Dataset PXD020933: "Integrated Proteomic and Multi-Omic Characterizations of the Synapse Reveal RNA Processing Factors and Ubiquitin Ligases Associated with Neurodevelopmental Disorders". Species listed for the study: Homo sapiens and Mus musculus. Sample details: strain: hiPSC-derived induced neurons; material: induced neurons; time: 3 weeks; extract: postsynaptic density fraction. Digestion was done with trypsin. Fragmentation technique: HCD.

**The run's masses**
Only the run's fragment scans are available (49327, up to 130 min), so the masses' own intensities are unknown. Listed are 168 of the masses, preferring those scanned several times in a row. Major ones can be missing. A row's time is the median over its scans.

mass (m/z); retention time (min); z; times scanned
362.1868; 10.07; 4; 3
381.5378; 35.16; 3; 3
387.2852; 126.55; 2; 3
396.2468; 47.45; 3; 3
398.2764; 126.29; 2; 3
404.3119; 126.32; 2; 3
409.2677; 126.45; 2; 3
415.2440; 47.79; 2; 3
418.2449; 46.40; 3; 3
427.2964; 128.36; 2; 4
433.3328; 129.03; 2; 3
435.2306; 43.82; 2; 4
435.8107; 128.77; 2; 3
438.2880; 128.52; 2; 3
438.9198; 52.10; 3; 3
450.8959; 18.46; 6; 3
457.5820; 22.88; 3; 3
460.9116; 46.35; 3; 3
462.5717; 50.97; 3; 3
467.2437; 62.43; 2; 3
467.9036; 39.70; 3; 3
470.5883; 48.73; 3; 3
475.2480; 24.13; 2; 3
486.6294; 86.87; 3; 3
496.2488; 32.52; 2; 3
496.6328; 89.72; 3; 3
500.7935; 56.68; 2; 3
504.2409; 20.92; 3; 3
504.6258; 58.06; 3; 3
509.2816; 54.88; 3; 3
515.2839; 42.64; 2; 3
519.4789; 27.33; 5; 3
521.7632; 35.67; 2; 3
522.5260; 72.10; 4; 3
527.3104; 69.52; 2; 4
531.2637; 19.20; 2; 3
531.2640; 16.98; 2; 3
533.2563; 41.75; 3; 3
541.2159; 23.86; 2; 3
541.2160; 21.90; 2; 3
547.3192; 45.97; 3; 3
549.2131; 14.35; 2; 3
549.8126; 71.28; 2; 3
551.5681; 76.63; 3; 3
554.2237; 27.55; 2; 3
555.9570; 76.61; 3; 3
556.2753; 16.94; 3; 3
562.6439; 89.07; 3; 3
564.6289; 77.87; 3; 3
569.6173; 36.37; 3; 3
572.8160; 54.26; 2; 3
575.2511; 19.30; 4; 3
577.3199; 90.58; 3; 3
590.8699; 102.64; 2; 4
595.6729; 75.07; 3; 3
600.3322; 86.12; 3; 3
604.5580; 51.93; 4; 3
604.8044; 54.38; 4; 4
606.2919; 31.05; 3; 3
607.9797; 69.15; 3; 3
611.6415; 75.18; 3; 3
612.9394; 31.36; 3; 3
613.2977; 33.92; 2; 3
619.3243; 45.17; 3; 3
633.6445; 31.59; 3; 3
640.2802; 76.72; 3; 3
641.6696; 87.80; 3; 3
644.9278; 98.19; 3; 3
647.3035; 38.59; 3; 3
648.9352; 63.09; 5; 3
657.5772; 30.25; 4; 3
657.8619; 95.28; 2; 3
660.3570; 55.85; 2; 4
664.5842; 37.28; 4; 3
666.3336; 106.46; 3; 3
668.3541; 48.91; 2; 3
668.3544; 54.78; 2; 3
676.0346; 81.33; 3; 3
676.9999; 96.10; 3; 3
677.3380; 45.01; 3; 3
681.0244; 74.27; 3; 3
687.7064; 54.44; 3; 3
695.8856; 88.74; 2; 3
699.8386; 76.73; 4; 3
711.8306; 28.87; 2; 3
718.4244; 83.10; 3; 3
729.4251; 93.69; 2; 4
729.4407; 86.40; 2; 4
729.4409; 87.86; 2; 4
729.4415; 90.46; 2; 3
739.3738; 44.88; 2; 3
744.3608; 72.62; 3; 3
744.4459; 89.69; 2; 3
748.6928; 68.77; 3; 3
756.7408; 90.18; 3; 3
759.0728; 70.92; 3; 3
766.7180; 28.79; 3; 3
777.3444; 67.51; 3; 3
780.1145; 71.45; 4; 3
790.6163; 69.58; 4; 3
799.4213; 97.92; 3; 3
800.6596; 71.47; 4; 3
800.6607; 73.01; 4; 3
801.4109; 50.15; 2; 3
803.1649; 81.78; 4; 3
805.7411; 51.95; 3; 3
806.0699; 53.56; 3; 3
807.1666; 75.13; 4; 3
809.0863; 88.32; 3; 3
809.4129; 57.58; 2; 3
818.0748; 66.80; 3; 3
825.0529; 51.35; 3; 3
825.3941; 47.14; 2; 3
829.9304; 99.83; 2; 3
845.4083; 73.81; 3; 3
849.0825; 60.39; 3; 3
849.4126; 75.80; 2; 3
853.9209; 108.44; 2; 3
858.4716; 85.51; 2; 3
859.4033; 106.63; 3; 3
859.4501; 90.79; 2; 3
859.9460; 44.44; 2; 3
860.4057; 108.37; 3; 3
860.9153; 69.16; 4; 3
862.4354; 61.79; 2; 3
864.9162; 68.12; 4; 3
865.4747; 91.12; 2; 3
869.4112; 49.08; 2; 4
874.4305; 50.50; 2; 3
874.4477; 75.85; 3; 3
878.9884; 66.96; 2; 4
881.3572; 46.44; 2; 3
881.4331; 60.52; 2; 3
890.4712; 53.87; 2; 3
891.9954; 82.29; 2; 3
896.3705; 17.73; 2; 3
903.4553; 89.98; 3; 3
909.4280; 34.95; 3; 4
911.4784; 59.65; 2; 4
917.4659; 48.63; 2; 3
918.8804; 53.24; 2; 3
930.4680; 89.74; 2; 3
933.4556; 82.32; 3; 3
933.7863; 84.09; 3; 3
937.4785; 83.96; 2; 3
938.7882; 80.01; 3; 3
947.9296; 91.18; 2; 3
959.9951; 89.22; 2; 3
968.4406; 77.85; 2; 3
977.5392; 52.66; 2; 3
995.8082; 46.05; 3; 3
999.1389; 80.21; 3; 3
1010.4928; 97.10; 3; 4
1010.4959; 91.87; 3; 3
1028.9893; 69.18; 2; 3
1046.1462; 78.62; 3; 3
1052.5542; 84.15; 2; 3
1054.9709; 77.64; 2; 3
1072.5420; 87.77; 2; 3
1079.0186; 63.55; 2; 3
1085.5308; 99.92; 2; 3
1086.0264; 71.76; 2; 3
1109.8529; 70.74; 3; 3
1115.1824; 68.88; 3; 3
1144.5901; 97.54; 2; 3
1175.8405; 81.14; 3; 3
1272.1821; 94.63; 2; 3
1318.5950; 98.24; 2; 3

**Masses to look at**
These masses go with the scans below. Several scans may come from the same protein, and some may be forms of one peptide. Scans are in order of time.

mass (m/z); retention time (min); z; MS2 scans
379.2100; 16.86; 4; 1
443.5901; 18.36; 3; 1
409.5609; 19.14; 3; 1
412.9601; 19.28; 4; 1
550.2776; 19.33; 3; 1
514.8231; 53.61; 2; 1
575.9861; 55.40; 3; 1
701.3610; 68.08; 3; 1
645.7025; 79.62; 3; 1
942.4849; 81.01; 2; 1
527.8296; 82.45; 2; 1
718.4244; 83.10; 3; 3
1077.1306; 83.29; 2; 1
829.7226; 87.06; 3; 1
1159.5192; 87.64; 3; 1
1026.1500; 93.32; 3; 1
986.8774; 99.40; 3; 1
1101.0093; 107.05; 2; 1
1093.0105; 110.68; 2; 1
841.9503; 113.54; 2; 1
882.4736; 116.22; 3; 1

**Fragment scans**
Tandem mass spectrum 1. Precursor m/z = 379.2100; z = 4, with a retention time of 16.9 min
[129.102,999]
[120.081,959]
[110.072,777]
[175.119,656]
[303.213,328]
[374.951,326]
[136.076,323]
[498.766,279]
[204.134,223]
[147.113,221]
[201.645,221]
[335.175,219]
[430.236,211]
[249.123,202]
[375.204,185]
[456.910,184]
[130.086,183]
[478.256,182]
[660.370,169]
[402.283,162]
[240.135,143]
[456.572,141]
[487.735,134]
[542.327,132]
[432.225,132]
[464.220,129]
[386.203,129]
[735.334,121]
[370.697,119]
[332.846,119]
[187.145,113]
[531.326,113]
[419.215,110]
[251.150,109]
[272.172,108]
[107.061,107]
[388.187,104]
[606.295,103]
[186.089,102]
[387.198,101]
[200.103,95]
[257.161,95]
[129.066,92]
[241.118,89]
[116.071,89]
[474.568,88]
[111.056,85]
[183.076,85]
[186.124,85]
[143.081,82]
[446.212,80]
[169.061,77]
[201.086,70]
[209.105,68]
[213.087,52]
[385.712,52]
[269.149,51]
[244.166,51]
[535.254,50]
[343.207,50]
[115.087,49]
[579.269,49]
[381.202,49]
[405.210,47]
Sequence: KEFLHAQEEVKR
Match confidence: 0.99
From: 26S proteasome regulatory subunit 6B (PSMC4, P43686)
Fragment matches: 175.119 is y1, 303.213 is y2, 402.283 is y3, 201.645 is y3^2, 531.326 is y4, 660.370 is y5, 430.236 is y7^2, 498.766 is y8^2, 332.846 is y8^3, 405.210 is b3, 257.161 is y4-H2O^2, 385.712 is y6-H2O^2, 386.203 is y6-NH3^2, 240.135 is b2-H2O, 241.118 is b2-NH3, 388.187 is b3-NH3, 419.215 is b7-NH3^2, 374.951 is p-NH3^4, 200.103 is internal AQ, 209.105 is internal HA, 251.150 is internal LH, 110.072 is imm H, 120.081 is imm F, 375.204 is p-NH3^4 iso1

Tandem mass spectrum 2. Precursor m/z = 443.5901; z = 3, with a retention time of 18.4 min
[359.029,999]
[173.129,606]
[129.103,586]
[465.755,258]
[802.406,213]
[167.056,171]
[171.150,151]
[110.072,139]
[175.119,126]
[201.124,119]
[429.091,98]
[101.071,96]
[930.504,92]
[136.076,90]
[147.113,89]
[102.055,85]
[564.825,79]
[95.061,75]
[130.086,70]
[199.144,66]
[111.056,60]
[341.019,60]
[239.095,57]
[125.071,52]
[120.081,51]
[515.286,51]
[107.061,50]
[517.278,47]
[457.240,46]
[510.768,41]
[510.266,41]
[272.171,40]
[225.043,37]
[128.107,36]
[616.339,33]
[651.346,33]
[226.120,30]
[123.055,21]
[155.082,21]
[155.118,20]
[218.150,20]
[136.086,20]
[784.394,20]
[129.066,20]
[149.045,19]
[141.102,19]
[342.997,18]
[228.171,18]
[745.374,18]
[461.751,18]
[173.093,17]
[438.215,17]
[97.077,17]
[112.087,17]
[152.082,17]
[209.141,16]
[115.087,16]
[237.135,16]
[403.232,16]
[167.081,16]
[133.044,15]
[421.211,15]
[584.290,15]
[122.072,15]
Sequence: TVVVKGEVNANAK
Match confidence: 0.99
From: Galectin-8 (LGALS8, O00214)
Fragment matches: 147.113 is y1, 218.150 is y2, 403.232 is y4, 517.278 is y5, 616.339 is y6, 745.374 is y7, 802.406 is y8, 930.504 is y9, 465.755 is y9^2, 515.286 is y10^2, 564.825 is y11^2, 201.124 is b2, 129.103 is y1-H2O, 130.086 is y1-NH3, 784.394 is y8-H2O, 457.240 is y9-NH3^2, 173.129 is a2, 102.055 is imm E

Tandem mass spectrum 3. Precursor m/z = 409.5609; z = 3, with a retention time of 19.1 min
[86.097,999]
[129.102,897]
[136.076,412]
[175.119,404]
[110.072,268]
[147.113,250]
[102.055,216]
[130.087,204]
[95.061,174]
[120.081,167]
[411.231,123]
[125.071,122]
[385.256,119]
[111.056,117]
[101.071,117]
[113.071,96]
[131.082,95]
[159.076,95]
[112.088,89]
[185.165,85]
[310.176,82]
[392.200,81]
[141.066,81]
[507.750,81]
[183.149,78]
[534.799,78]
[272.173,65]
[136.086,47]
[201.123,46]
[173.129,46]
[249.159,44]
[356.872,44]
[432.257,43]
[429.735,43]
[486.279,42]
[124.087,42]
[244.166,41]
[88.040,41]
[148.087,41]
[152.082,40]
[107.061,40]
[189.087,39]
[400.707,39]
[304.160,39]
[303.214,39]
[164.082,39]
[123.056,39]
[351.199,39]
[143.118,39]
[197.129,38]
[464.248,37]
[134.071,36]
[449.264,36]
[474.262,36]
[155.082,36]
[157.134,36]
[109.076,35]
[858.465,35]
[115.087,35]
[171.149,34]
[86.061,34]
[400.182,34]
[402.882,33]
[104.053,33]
Sequence: GTPIKC[+57.0215]GQPIR
Match confidence: 0.99
From: Stromal cell-derived factor 2 (SDF2, Q99470)
Fragment matches: 175.119 is y1, 385.256 is y3, 858.465 is y7, 429.735 is y7^2, 486.279 is y8^2, 534.799 is y9^2, 356.872 is y9^3, 159.076 is b2, 249.159 is b5^2, 141.066 is b2-H2O, 351.199 is b4-H2O, 131.082 is a2, 86.097 is imm L/I, 101.071 is imm Q, 112.088 is imm R-NH3

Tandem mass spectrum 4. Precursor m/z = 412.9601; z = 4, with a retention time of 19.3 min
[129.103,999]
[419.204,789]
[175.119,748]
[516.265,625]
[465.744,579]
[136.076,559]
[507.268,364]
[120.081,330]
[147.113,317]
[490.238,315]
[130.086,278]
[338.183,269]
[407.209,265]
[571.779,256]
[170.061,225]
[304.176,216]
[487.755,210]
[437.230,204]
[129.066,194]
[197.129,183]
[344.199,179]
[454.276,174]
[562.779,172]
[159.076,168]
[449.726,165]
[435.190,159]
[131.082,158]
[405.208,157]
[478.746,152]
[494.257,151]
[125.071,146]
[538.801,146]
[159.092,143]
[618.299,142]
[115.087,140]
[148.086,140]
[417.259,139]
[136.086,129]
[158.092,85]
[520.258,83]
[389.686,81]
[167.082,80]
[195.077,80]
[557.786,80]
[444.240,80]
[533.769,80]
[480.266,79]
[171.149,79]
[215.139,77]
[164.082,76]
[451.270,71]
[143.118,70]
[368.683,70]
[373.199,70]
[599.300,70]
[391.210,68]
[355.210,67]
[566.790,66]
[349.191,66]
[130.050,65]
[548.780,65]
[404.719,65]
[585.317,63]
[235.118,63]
Sequence: RFDAQTGADREVQR
Match confidence: 0.99
From: 26S proteasome regulatory subunit 6B (PSMC4, P43686)
Fragment matches: 175.119 is y1, 344.199 is y5^2, 437.230 is y7^2, 465.744 is y8^2, 516.265 is y9^2, 304.176 is b2, 419.204 is b3, 490.238 is b4, 618.299 is b5, 158.092 is y1-NH3, 571.779 is y10-NH3^2, 391.210 is a3, 120.081 is imm F

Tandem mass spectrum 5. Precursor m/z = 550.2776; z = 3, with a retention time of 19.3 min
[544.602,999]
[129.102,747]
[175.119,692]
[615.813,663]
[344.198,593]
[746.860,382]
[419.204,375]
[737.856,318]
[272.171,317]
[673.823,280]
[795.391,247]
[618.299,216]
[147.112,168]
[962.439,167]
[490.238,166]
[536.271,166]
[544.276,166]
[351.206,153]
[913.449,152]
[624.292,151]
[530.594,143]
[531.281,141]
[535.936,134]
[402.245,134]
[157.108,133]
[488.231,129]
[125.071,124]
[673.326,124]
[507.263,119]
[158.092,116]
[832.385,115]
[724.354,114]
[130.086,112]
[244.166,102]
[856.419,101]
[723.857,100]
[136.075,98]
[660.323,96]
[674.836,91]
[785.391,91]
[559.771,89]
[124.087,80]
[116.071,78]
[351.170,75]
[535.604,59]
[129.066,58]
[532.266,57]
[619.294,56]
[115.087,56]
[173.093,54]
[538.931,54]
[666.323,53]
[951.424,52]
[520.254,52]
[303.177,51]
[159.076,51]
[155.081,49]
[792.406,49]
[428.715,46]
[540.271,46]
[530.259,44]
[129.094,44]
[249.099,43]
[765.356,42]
Same neutral mass as scan 4, in a different charge state and at about the same time. Shared peaks include that scan's b3, b4, b5, y1 and y5^2.
Sequence: RFDAQTGADREVQR
Match confidence: 0.99
From: 26S proteasome regulatory subunit 6B (PSMC4, P43686)
Fragment matches: 175.119 is y1, 303.177 is y2, 402.245 is y3, 344.198 is y5^2, 615.813 is y11^2, 673.326 is y12^2, 746.860 is y13^2, 419.204 is b3, 490.238 is b4, 618.299 is b5, 962.439 is b9, 559.771 is b10^2, 624.292 is b11^2, 673.823 is b12^2, 737.856 is b13^2, 157.108 is y1-H2O, 158.092 is y1-NH3, 785.391 is y6-NH3, 856.419 is y7-NH3, 428.715 is y7-NH3^2, 913.449 is y8-NH3, 507.263 is y9-H2O^2, 351.170 is b6-H2O^2, 544.276 is p-H2O^3, 544.602 is p-NH3^3, 129.066 is internal GA, 159.076 is internal TG

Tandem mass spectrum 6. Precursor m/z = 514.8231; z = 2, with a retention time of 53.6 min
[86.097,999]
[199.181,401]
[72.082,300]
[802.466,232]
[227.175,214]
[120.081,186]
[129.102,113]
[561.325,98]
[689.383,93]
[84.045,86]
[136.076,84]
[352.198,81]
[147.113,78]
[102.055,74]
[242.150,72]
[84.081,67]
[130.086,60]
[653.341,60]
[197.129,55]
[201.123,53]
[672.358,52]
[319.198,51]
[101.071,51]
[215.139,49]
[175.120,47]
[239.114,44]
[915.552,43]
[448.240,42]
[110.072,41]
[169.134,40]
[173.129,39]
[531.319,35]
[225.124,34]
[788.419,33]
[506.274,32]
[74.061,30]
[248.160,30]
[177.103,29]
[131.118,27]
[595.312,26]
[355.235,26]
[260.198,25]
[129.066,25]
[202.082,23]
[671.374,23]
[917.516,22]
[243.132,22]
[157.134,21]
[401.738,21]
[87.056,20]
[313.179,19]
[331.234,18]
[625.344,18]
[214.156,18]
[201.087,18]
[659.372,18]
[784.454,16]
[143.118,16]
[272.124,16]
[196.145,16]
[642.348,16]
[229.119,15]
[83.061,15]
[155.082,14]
Sequence: LLLQLEATK
Match confidence: 0.99
From: Dynactin subunit 2 (DCTN2, Q13561)
Fragment matches: 147.113 is y1, 248.160 is y2, 319.198 is y3, 448.240 is y4, 561.325 is y5, 689.383 is y6, 802.466 is y7, 401.738 is y7^2, 915.552 is y8, 227.175 is b2, 129.102 is y1-H2O, 130.086 is y1-NH3, 671.374 is y6-H2O, 672.358 is y6-NH3, 784.454 is y7-H2O, 199.181 is a2, 201.087 is internal EA, 214.156 is internal LQ-CO, 215.139 is internal LE-CO, 225.124 is internal LE-H2O, 242.150 is internal LQ, 243.132 is internal LE, 355.235 is internal LLQ, 74.061 is imm T, 84.045 is imm E-H2O, 84.081 is imm K-NH3, 86.097 is imm L/I, 101.071 is imm Q, 102.055 is imm E

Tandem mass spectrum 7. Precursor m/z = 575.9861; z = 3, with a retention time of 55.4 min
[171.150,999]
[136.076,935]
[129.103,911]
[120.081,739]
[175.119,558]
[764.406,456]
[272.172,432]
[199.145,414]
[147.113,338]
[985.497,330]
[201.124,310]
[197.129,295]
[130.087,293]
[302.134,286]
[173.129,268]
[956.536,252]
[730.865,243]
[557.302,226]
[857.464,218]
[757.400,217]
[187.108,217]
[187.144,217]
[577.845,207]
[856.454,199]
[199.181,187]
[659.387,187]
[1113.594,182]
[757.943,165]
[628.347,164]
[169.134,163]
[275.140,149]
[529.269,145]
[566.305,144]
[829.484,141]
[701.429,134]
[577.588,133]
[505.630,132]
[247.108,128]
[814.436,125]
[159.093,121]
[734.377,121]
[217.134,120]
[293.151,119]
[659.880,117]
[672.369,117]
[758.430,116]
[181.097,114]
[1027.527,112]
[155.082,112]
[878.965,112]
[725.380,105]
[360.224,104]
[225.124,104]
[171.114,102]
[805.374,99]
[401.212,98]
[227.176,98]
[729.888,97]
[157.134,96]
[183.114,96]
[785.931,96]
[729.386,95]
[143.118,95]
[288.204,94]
Sequence: VVSDVLKEVEVQEPR
Match confidence: 0.99
From: Putative nucleotidyltransferase MAB21L1 (MAB21L1, Q13394) (or a close relative)
Fragment matches: 175.119 is y1, 272.172 is y2, 401.212 is y3, 529.269 is y4, 628.347 is y5, 856.454 is y7, 985.497 is y8, 1113.594 is y9, 557.302 is y9^2, 764.406 is y13^2, 199.145 is b2, 171.150 is a2, 302.134 is internal VSD, 857.464 is y7 iso1

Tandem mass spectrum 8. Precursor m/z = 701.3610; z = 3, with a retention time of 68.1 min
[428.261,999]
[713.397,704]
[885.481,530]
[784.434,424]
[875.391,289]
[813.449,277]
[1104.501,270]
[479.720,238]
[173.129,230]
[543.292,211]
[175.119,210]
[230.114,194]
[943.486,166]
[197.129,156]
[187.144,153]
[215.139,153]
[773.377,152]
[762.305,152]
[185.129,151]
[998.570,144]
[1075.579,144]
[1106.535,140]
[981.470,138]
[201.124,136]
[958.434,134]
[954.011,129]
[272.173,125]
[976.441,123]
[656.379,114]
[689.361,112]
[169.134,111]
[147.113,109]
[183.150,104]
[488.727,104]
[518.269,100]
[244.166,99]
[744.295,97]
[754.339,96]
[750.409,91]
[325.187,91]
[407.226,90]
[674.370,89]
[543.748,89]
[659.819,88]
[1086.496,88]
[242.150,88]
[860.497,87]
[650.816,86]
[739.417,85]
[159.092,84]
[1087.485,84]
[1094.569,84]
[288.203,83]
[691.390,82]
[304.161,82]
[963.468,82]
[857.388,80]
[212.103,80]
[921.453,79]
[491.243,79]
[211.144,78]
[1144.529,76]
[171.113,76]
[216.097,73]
Sequence: [+42.0106]-KAC[+57.0215]GDSTLTQITAGLDPVGR
Match confidence: 0.85
From: Guanine nucleotide-binding protein G(I)/G(S)/G(T) subunit beta-2 (GNB2, P62879)
Fragment matches: 175.119 is y1, 428.261 is y4, 543.292 is y5, 656.379 is y6, 713.397 is y7, 784.434 is y8, 885.481 is y9, 998.570 is y10, 171.113 is b1, 242.150 is b2, 762.305 is b7, 875.391 is b8, 976.441 is b9, 488.727 is b9^2, 1104.501 is b10, 659.819 is b12^2, 744.295 is b7-H2O, 857.388 is b8-H2O, 958.434 is b9-H2O, 479.720 is b9-H2O^2, 1086.496 is b10-H2O, 1087.485 is b10-NH3, 543.748 is b10-H2O^2, 650.816 is b12-H2O^2, 169.134 is internal PV-CO, 187.144 is internal TL-CO, 197.129 is internal PV, 212.103 is internal TQ-H2O, 215.139 is internal TL, 230.114 is internal TQ

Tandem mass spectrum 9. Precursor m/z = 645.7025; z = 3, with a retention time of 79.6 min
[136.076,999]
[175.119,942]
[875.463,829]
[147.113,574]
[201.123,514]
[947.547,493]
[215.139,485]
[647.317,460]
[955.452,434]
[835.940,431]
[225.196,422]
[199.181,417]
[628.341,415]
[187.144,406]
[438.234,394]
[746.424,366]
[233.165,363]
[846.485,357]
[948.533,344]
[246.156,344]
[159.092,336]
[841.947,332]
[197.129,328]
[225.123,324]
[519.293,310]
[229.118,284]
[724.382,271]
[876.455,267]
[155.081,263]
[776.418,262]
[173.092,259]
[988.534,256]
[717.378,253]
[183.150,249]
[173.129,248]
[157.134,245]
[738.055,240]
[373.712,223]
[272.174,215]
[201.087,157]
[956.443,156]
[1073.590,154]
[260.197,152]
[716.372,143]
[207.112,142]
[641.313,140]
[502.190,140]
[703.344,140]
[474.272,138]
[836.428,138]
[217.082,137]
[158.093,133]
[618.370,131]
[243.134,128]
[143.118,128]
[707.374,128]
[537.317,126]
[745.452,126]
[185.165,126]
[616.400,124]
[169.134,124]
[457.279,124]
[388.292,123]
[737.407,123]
Sequence: [+26.0157]-LLHEVQELTTEVEKIK
Match confidence: 0.55
From: Dynactin subunit 2 (DCTN2, Q13561), if the peptide is right
Fragment matches: 147.113 is y1, 260.197 is y2, 388.292 is y3, 616.400 is y5, 745.452 is y6, 846.485 is y7, 947.547 is y8, 474.272 is y8^2, 841.947 is y14^2, 519.293 is b4, 618.370 is b5, 746.424 is b6, 373.712 is b6^2, 875.463 is b7, 438.234 is b7^2, 988.534 is b8, 225.196 is a2

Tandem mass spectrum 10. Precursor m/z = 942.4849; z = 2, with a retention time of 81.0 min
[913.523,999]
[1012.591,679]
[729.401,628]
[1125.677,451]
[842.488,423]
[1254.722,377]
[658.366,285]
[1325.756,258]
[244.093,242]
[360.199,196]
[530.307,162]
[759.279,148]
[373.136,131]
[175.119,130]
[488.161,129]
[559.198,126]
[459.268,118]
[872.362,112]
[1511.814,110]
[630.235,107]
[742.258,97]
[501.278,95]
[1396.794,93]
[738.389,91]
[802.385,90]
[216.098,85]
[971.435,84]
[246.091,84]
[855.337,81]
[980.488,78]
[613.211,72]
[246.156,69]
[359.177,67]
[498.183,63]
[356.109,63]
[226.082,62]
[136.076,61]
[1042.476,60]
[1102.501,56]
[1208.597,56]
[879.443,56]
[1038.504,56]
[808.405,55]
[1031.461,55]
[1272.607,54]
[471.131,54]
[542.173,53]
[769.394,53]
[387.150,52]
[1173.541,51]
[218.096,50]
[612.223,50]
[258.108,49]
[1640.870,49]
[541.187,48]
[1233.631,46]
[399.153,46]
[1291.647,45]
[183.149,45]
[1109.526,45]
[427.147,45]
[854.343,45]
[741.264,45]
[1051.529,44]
Sequence: NEEDAAELVALAQAVNAR
Match confidence: 0.90
From: Ubiquitin-like modifier-activating enzyme 1 (UBA1, P22314)
Fragment matches: 175.119 is y1, 246.156 is y2, 360.199 is y3, 459.268 is y4, 530.307 is y5, 658.366 is y6, 729.401 is y7, 842.488 is y8, 913.523 is y9, 1012.591 is y10, 1125.677 is y11, 1254.722 is y12, 1325.756 is y13, 1396.794 is y14, 1511.814 is y15, 1640.870 is y16, 244.093 is b2, 373.136 is b3, 488.161 is b4, 559.198 is b5, 630.235 is b6, 759.279 is b7, 872.362 is b8, 971.435 is b9, 1042.476 is b10, 226.082 is b2-H2O, 356.109 is b3-NH3, 471.131 is b4-NH3, 541.187 is b5-H2O, 542.173 is b5-NH3, 612.223 is b6-H2O, 613.211 is b6-NH3, 741.264 is b7-H2O, 742.258 is b7-NH3, 855.337 is b8-NH3, 216.098 is a2, 258.108 is internal DAA, 387.150 is internal EDAA

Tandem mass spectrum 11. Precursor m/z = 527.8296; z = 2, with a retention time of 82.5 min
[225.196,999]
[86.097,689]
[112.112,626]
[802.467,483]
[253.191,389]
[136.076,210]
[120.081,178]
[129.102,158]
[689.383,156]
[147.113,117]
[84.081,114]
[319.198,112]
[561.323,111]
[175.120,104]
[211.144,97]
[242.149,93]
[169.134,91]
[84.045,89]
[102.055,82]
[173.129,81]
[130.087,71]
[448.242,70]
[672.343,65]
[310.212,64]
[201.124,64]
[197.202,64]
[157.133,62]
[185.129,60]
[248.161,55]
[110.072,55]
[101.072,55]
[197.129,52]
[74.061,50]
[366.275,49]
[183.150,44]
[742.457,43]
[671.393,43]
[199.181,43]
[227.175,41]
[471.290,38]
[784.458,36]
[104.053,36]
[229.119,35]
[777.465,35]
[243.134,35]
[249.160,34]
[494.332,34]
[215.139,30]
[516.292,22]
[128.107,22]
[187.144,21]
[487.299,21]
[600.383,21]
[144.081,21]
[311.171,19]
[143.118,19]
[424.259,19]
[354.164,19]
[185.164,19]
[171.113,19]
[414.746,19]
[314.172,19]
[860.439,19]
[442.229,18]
Compared with scan 6, the neutral mass is about 26.01 Da heavier. The peaks in common include scan 6's y1, y2, y3, y4, y5, y6 and y7. Moved by the same mass: that scan's b2 to 253.191.
Sequence: [+26.0157]-LLLQLEATK
Match confidence: 0.65
From: Dynactin subunit 2 (DCTN2, Q13561), if the peptide is right
Fragment matches: 147.113 is y1, 248.161 is y2, 319.198 is y3, 448.242 is y4, 561.323 is y5, 689.383 is y6, 802.467 is y7, 253.191 is b2, 366.275 is b3, 494.332 is b4, 129.102 is y1-H2O, 130.087 is y1-NH3, 784.458 is y7-H2O, 112.112 is a1, 225.196 is a2, 199.181 is internal LL-CO, 215.139 is internal LE-CO, 227.175 is internal LL, 242.149 is internal LQ, 243.134 is internal LE, 314.172 is internal LEA, 442.229 is internal QLEA, 74.061 is imm T, 84.045 is imm E-H2O, 84.081 is imm K-NH3, 86.097 is imm L/I, 101.072 is imm Q, 102.055 is imm E

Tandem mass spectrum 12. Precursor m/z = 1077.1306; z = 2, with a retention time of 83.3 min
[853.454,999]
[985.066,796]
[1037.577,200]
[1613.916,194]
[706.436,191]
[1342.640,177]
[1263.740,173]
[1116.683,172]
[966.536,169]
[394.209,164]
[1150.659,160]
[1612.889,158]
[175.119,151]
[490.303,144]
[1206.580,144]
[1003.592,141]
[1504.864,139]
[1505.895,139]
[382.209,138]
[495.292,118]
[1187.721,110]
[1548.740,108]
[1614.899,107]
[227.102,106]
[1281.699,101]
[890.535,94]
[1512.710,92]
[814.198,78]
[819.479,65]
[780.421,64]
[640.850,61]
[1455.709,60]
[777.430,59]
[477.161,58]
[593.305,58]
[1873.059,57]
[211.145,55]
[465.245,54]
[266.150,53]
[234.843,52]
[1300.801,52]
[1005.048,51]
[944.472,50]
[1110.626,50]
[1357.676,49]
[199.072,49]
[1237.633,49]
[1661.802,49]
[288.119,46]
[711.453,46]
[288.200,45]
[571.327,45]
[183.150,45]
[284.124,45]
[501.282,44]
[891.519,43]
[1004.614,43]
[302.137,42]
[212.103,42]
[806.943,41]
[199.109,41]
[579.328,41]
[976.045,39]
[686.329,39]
Sequence: ALPPAQAGALLLALPPASPSAAR
Match confidence: 0.90
From: Immunity-related GTPase family Q protein (IRGQ, Q8WZA9)
Fragment matches: 175.119 is y1, 501.282 is y5, 853.454 is y9, 966.536 is y10, 1037.577 is y11, 1150.659 is y12, 1263.740 is y13, 1504.864 is y16, 985.066 is y21^2, 777.430 is b9, 1003.592 is b11, 1116.683 is b12, 1187.721 is b13, 1300.801 is b14, 976.045 is y21-H2O^2, 183.150 is internal LP-CO, 211.145 is internal LP, 266.150 is internal PPA, 394.209 is internal PPAQ, 465.245 is internal PPAQA

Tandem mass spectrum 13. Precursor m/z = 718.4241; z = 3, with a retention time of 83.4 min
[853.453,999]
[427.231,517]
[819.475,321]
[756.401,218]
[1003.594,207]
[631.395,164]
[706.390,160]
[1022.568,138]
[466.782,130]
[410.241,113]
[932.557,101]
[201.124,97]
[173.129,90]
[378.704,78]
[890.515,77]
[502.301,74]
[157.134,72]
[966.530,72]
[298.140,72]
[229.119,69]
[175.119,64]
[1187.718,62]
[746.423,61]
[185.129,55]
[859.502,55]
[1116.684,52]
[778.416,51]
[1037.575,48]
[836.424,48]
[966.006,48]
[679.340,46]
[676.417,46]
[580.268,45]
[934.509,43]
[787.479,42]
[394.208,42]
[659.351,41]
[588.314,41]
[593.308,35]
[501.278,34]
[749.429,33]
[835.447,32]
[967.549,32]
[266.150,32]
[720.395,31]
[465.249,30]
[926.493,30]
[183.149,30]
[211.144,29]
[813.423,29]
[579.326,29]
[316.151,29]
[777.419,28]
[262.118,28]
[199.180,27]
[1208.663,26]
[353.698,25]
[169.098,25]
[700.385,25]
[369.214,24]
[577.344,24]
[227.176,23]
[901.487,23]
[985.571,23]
The same neutral mass as scan 12, in a different charge state and at about the same time. Shared peaks include that scan's b11, b12, b13, y1, y5, y9, y10 and y11.
Sequence: ALPPAQAGALLLALPPASPSAAR
Match confidence: 0.99
From: Immunity-related GTPase family Q protein (IRGQ, Q8WZA9)
Fragment matches: 175.119 is y1, 501.278 is y5, 588.314 is y6, 659.351 is y7, 756.401 is y8, 378.704 is y8^2, 853.453 is y9, 427.231 is y9^2, 966.530 is y10, 1037.575 is y11, 185.129 is b2, 706.390 is b8, 777.419 is b9, 890.515 is b10, 1003.594 is b11, 1116.684 is b12, 1187.718 is b13, 835.447 is y9-H2O, 836.424 is y9-NH3, 157.134 is a2, 749.429 is a9, 169.098 is internal PA, 183.149 is internal LP-CO, 199.180 is internal LL-CO, 211.144 is internal LP, 227.176 is internal LL, 266.150 is internal PPA, 394.208 is internal PPAQ, 465.249 is internal PPAQA

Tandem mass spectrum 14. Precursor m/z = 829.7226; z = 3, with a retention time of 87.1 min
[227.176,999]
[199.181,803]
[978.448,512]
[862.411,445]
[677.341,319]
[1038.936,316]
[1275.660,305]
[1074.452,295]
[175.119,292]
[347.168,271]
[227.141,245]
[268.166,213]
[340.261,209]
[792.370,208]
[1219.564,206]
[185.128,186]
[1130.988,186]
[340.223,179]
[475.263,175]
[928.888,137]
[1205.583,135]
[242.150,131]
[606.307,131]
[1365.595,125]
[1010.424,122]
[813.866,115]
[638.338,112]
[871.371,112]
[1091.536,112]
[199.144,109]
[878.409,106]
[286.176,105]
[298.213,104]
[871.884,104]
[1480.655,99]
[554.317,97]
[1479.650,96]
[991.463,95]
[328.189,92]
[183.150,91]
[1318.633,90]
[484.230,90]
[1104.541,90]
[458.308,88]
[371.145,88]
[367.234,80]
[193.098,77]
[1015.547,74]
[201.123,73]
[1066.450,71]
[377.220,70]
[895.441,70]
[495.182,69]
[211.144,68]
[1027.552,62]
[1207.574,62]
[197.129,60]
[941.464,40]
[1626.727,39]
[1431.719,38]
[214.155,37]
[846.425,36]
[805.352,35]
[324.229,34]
Sequence: LLLAGYDDFNC[+57.0215]NIWDAMKGDR
Match confidence: 0.99
From: Guanine nucleotide-binding protein G(I)/G(S)/G(T) subunit beta-2 (GNB2, P62879)
Fragment matches: 175.119 is y1, 347.168 is y3, 475.263 is y4, 606.307 is y5, 677.341 is y6, 792.370 is y7, 978.448 is y8, 1091.536 is y9, 1205.583 is y10, 1365.595 is y11, 1479.650 is y12, 1626.727 is y13, 813.866 is y13^2, 871.371 is y14^2, 928.888 is y15^2, 1010.424 is y16^2, 1038.936 is y17^2, 1074.452 is y18^2, 1130.988 is y19^2, 227.176 is b2, 340.261 is b3, 805.352 is y13-NH3^2, 1104.541 is b10-H2O, 199.181 is a2, 185.128 is internal LA, 242.150 is internal LAG, 298.213 is internal LLA, 1480.655 is y12 iso1

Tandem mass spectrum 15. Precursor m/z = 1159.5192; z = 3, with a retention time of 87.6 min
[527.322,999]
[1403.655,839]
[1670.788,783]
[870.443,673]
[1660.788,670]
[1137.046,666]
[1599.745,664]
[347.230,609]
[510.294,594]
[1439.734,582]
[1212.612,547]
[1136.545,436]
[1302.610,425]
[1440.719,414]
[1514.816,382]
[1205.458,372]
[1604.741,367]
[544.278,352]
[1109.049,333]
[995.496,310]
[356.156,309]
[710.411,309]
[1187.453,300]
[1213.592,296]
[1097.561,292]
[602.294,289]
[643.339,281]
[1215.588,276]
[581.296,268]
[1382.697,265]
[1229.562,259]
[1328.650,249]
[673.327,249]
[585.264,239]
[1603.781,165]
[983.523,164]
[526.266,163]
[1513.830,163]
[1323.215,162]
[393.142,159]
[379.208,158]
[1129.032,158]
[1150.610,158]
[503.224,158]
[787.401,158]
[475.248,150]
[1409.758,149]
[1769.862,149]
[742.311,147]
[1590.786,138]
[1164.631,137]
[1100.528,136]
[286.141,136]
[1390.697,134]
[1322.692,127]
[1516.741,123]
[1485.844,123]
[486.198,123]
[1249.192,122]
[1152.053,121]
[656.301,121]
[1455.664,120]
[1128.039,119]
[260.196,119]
Sequence: SSW[+31.9898]VM[+15.9949]TC[+57.0215]AYAPSGNFVAC[+57.0215]GGLDNIC[+57.0215]SIYSLK
Match confidence: 0.85
From: Guanine nucleotide-binding protein G(I)/G(S)/G(T) subunit beta-2 (GNB2, P62879)
Fragment matches: 260.196 is y2, 347.230 is y3, 510.294 is y4, 710.411 is y6, 870.443 is y7, 983.523 is y8, 1097.561 is y9, 1212.612 is y10, 1382.697 is y12, 1439.734 is y13, 1599.745 is y14, 1670.788 is y15, 1769.862 is y16, 1136.545 is y21^2, 393.142 is b3, 1205.458 is b10, 1128.039 is y21-NH3^2, 1187.453 is b10-H2O, 286.141 is internal GLD, 356.156 is internal PSGN, 503.224 is internal PSGNF, 602.294 is internal PSGNFV, 1137.046 is y21^2 iso1

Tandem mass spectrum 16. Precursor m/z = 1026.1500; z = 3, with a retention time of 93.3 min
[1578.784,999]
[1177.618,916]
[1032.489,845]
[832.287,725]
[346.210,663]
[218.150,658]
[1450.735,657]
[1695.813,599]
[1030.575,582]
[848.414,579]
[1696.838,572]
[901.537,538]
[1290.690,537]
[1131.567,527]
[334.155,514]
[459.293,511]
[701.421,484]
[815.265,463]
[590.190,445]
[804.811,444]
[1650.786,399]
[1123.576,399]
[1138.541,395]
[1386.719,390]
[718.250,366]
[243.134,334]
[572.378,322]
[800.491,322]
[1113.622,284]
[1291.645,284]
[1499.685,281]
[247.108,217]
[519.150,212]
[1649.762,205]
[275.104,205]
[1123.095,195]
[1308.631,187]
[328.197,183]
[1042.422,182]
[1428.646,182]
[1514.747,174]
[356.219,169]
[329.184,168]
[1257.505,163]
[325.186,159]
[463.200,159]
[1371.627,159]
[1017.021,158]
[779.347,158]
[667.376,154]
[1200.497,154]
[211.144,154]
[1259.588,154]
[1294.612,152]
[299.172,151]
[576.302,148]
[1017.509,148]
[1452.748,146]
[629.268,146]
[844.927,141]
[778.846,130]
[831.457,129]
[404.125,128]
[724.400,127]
Sequence: C[+57.0215]DQDAQNPLSAGLQGAC[+57.0215]LM[+15.9949]ETVELLQAK
Match confidence: 0.99
From: Dynactin subunit 2 (DCTN2, Q13561)
Fragment matches: 218.150 is y2, 346.210 is y3, 459.293 is y4, 572.378 is y5, 701.421 is y6, 800.491 is y7, 901.537 is y8, 1030.575 is y9, 1177.618 is y10, 1290.690 is y11, 1450.735 is y12, 1578.784 is y14, 1123.095 is y21^2, 404.125 is b3, 519.150 is b4, 590.190 is b5, 718.250 is b6, 832.287 is b7, 1042.422 is b9, 1200.497 is b11, 1257.505 is b12, 328.197 is y3-H2O, 329.184 is y3-NH3, 1113.622 is y10-CH4SO, 844.927 is y15-H2O^2, 815.265 is b7-NH3, 211.144 is internal PL, 243.134 is internal EL, 299.172 is internal GLQ, 325.186 is internal NPL, 356.219 is internal ELL

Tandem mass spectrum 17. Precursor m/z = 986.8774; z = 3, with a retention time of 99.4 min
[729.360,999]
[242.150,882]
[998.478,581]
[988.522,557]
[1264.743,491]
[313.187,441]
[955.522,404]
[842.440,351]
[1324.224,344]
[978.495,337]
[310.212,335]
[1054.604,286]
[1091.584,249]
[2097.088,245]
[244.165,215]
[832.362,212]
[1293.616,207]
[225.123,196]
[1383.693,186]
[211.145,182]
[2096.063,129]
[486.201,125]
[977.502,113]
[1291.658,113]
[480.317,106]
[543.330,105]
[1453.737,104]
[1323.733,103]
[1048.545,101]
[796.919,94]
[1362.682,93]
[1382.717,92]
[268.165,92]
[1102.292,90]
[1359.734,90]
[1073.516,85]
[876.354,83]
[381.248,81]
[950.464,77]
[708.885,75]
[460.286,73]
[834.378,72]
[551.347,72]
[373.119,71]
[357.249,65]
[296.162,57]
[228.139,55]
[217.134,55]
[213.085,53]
Sequence: LQAPVLVAAPHSTFFDPIVLLPC[+57.0215]DLPK
Match confidence: 0.90
From: Lysophospholipid acyltransferase LPCAT4 (LPCAT4, Q643R3)
Fragment matches: 244.165 is y2, 357.249 is y3, 729.360 is y6, 842.440 is y7, 955.522 is y8, 1054.604 is y9, 1264.743 is y11, 2096.063 is y18, 1048.545 is y18^2, 1323.733 is y24^2, 242.150 is b2, 313.187 is b3, 225.123 is b2-NH3, 296.162 is b3-NH3, 211.145 is internal PI, 213.085 is internal DP, 268.165 is internal APV, 310.212 is internal PVL, 373.119 is internal PC[+57.0215]D, 381.248 is internal APVL, 480.317 is internal PVLVA, 486.201 is internal LPC[+57.0215]D

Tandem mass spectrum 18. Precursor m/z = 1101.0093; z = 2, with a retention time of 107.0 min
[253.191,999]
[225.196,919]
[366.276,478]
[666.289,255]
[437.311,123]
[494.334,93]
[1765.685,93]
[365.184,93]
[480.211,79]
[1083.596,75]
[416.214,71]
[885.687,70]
Sequence: [+26.0157]-LLLAGYDDFNC[+57.0215]NIWDAM[+15.9949]K
Match confidence: 0.40
From: Guanine nucleotide-binding protein G(I)/G(S)/G(T) subunit beta-2 (GNB2, P62879), if the peptide is right
Fragment matches: 365.184 is y3, 480.211 is y4, 666.289 is y5, 253.191 is b2, 366.276 is b3, 437.311 is b4, 494.334 is b5, 416.214 is y4-CH4SO, 225.196 is a2

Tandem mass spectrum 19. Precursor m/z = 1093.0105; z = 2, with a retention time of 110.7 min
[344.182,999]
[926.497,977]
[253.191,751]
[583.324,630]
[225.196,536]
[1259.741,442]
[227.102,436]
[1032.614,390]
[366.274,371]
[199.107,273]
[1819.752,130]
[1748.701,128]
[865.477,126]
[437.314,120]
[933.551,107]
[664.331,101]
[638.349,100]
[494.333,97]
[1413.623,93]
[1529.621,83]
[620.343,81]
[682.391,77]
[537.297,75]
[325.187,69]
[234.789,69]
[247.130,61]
Sequence: [+26.0157]-LLLAGYDDFNC[+57.0215]NIWDAMK
Match confidence: 0.40
From: Guanine nucleotide-binding protein G(I)/G(S)/G(T) subunit beta-2 (GNB2, P62879), if the peptide is right
Fragment matches: 1748.701 is y14, 1819.752 is y15, 253.191 is b2, 366.274 is b3, 437.314 is b4, 494.333 is b5, 225.196 is a2

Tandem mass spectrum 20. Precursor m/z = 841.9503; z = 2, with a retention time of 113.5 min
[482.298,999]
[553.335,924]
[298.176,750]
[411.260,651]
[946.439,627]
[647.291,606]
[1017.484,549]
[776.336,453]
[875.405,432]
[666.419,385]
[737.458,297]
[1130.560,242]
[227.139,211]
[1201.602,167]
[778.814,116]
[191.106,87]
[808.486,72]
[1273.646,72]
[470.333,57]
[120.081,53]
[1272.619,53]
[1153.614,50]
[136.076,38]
Sequence: [+42.0106]-ALALAALAAVEPAC[+57.0215]GSR
Match confidence: 0.99
From: NEDD4 family-interacting protein 1 (NDFIP1, Q9BT67)
Fragment matches: 647.291 is y6, 776.336 is y7, 875.405 is y8, 946.439 is y9, 1017.484 is y10, 1130.560 is y11, 1201.602 is y12, 227.139 is b2, 298.176 is b3, 411.260 is b4, 482.298 is b5, 553.335 is b6, 666.419 is b7, 737.458 is b8, 808.486 is b9

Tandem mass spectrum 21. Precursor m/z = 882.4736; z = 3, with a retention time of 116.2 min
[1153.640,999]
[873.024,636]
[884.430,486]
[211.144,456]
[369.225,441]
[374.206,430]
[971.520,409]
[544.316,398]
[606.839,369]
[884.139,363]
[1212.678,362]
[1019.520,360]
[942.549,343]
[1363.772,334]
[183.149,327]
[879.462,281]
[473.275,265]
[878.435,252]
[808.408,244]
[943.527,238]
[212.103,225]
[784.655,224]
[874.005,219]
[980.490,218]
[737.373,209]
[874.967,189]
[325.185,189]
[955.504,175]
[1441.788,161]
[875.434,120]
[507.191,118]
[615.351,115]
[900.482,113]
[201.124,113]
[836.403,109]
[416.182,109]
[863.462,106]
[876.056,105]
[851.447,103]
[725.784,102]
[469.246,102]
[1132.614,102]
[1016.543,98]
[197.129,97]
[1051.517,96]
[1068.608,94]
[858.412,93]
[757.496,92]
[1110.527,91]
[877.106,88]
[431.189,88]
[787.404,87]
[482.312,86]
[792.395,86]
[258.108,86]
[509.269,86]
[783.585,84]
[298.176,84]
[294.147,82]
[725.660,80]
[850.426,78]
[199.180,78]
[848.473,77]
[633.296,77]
Sequence: [+26.0157]-LAYVAAGDLAPINAFIGGLAAQEVM[+15.9949]K
Match confidence: 0.40
From: Ubiquitin-like modifier-activating enzyme 1 (UBA1, P22314), if the peptide is right
Fragment matches: 294.147 is y2, 792.395 is y7, 1019.520 is y10, 1132.614 is y11, 211.144 is b2, 374.206 is b3, 473.275 is b4, 544.316 is b5, 615.351 is b6, 787.404 is b8, 900.482 is b9, 971.520 is b10, 633.296 is y5-NH3, 1068.608 is y11-CH4SO, 183.149 is a2, 943.527 is a10, 325.185 is internal PIN

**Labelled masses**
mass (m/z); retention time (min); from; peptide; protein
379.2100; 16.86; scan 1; KEFLHAQEEVKR; PSMC4
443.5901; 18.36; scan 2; TVVVKGEVNANAK; LGALS8
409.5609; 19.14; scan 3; GTPIKC[+57.0215]GQPIR; SDF2
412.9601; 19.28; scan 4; RFDAQTGADREVQR; PSMC4
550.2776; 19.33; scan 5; RFDAQTGADREVQR; PSMC4
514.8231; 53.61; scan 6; LLLQLEATK; DCTN2
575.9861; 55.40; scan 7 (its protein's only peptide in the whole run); VVSDVLKEVEVQEPR; MAB21L1 (or a close relative) (rests on one peptide)
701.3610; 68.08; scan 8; [+42.0106]-KAC[+57.0215]GDSTLTQITAGLDPVGR; GNB2
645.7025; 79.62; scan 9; [+26.0157]-LLHEVQELTTEVEKIK (uncertain); DCTN2, if the peptide is right
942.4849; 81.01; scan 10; NEEDAAELVALAQAVNAR; UBA1
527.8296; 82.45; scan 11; [+26.0157]-LLLQLEATK (uncertain); DCTN2, if the peptide is right
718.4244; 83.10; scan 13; ALPPAQAGALLLALPPASPSAAR; IRGQ
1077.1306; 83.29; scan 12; ALPPAQAGALLLALPPASPSAAR; IRGQ
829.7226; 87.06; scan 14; LLLAGYDDFNC[+57.0215]NIWDAMKGDR; GNB2
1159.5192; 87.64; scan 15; SSW[+31.9898]VM[+15.9949]TC[+57.0215]AYAPSGNFVAC[+57.0215]GGLDNIC[+57.0215]SIYSLK; GNB2
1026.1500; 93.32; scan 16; C[+57.0215]DQDAQNPLSAGLQGAC[+57.0215]LM[+15.9949]ETVELLQAK; DCTN2
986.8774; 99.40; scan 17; LQAPVLVAAPHSTFFDPIVLLPC[+57.0215]DLPK; LPCAT4
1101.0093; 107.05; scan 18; [+26.0157]-LLLAGYDDFNC[+57.0215]NIWDAM[+15.9949]K (only a guess); GNB2, if the peptide is right
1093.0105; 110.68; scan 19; [+26.0157]-LLLAGYDDFNC[+57.0215]NIWDAMK (only a guess); GNB2, if the peptide is right
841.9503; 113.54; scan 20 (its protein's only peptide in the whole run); [+42.0106]-ALALAALAAVEPAC[+57.0215]GSR; NDFIP1 (rests on one peptide)
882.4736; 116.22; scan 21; [+26.0157]-LAYVAAGDLAPINAFIGGLAAQEVM[+15.9949]K (only a guess); UBA1, if the peptide is right

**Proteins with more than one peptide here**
- Scans 1, 4 and 5: 2 peptides of 26S proteasome regulatory subunit 6B (PSMC4, P43686). These scans cover residues 70-81 and 274-287 of its 418 residues.
- Scans 6 and 16: 2 peptides of Dynactin subunit 2 (DCTN2, Q13561). These scans cover residues 177-185 and 240-267 of its 401 residues. Scans 9 and 11 may belong here too.
- Scans 8, 14 and 15: 3 peptides of Guanine nucleotide-binding protein G(I)/G(S)/G(T) subunit beta-2 (GNB2, P62879). These scans cover residues 23-42, 97-127 and 284-304 of its 340 residues. Scans 18 and 19 may belong here too.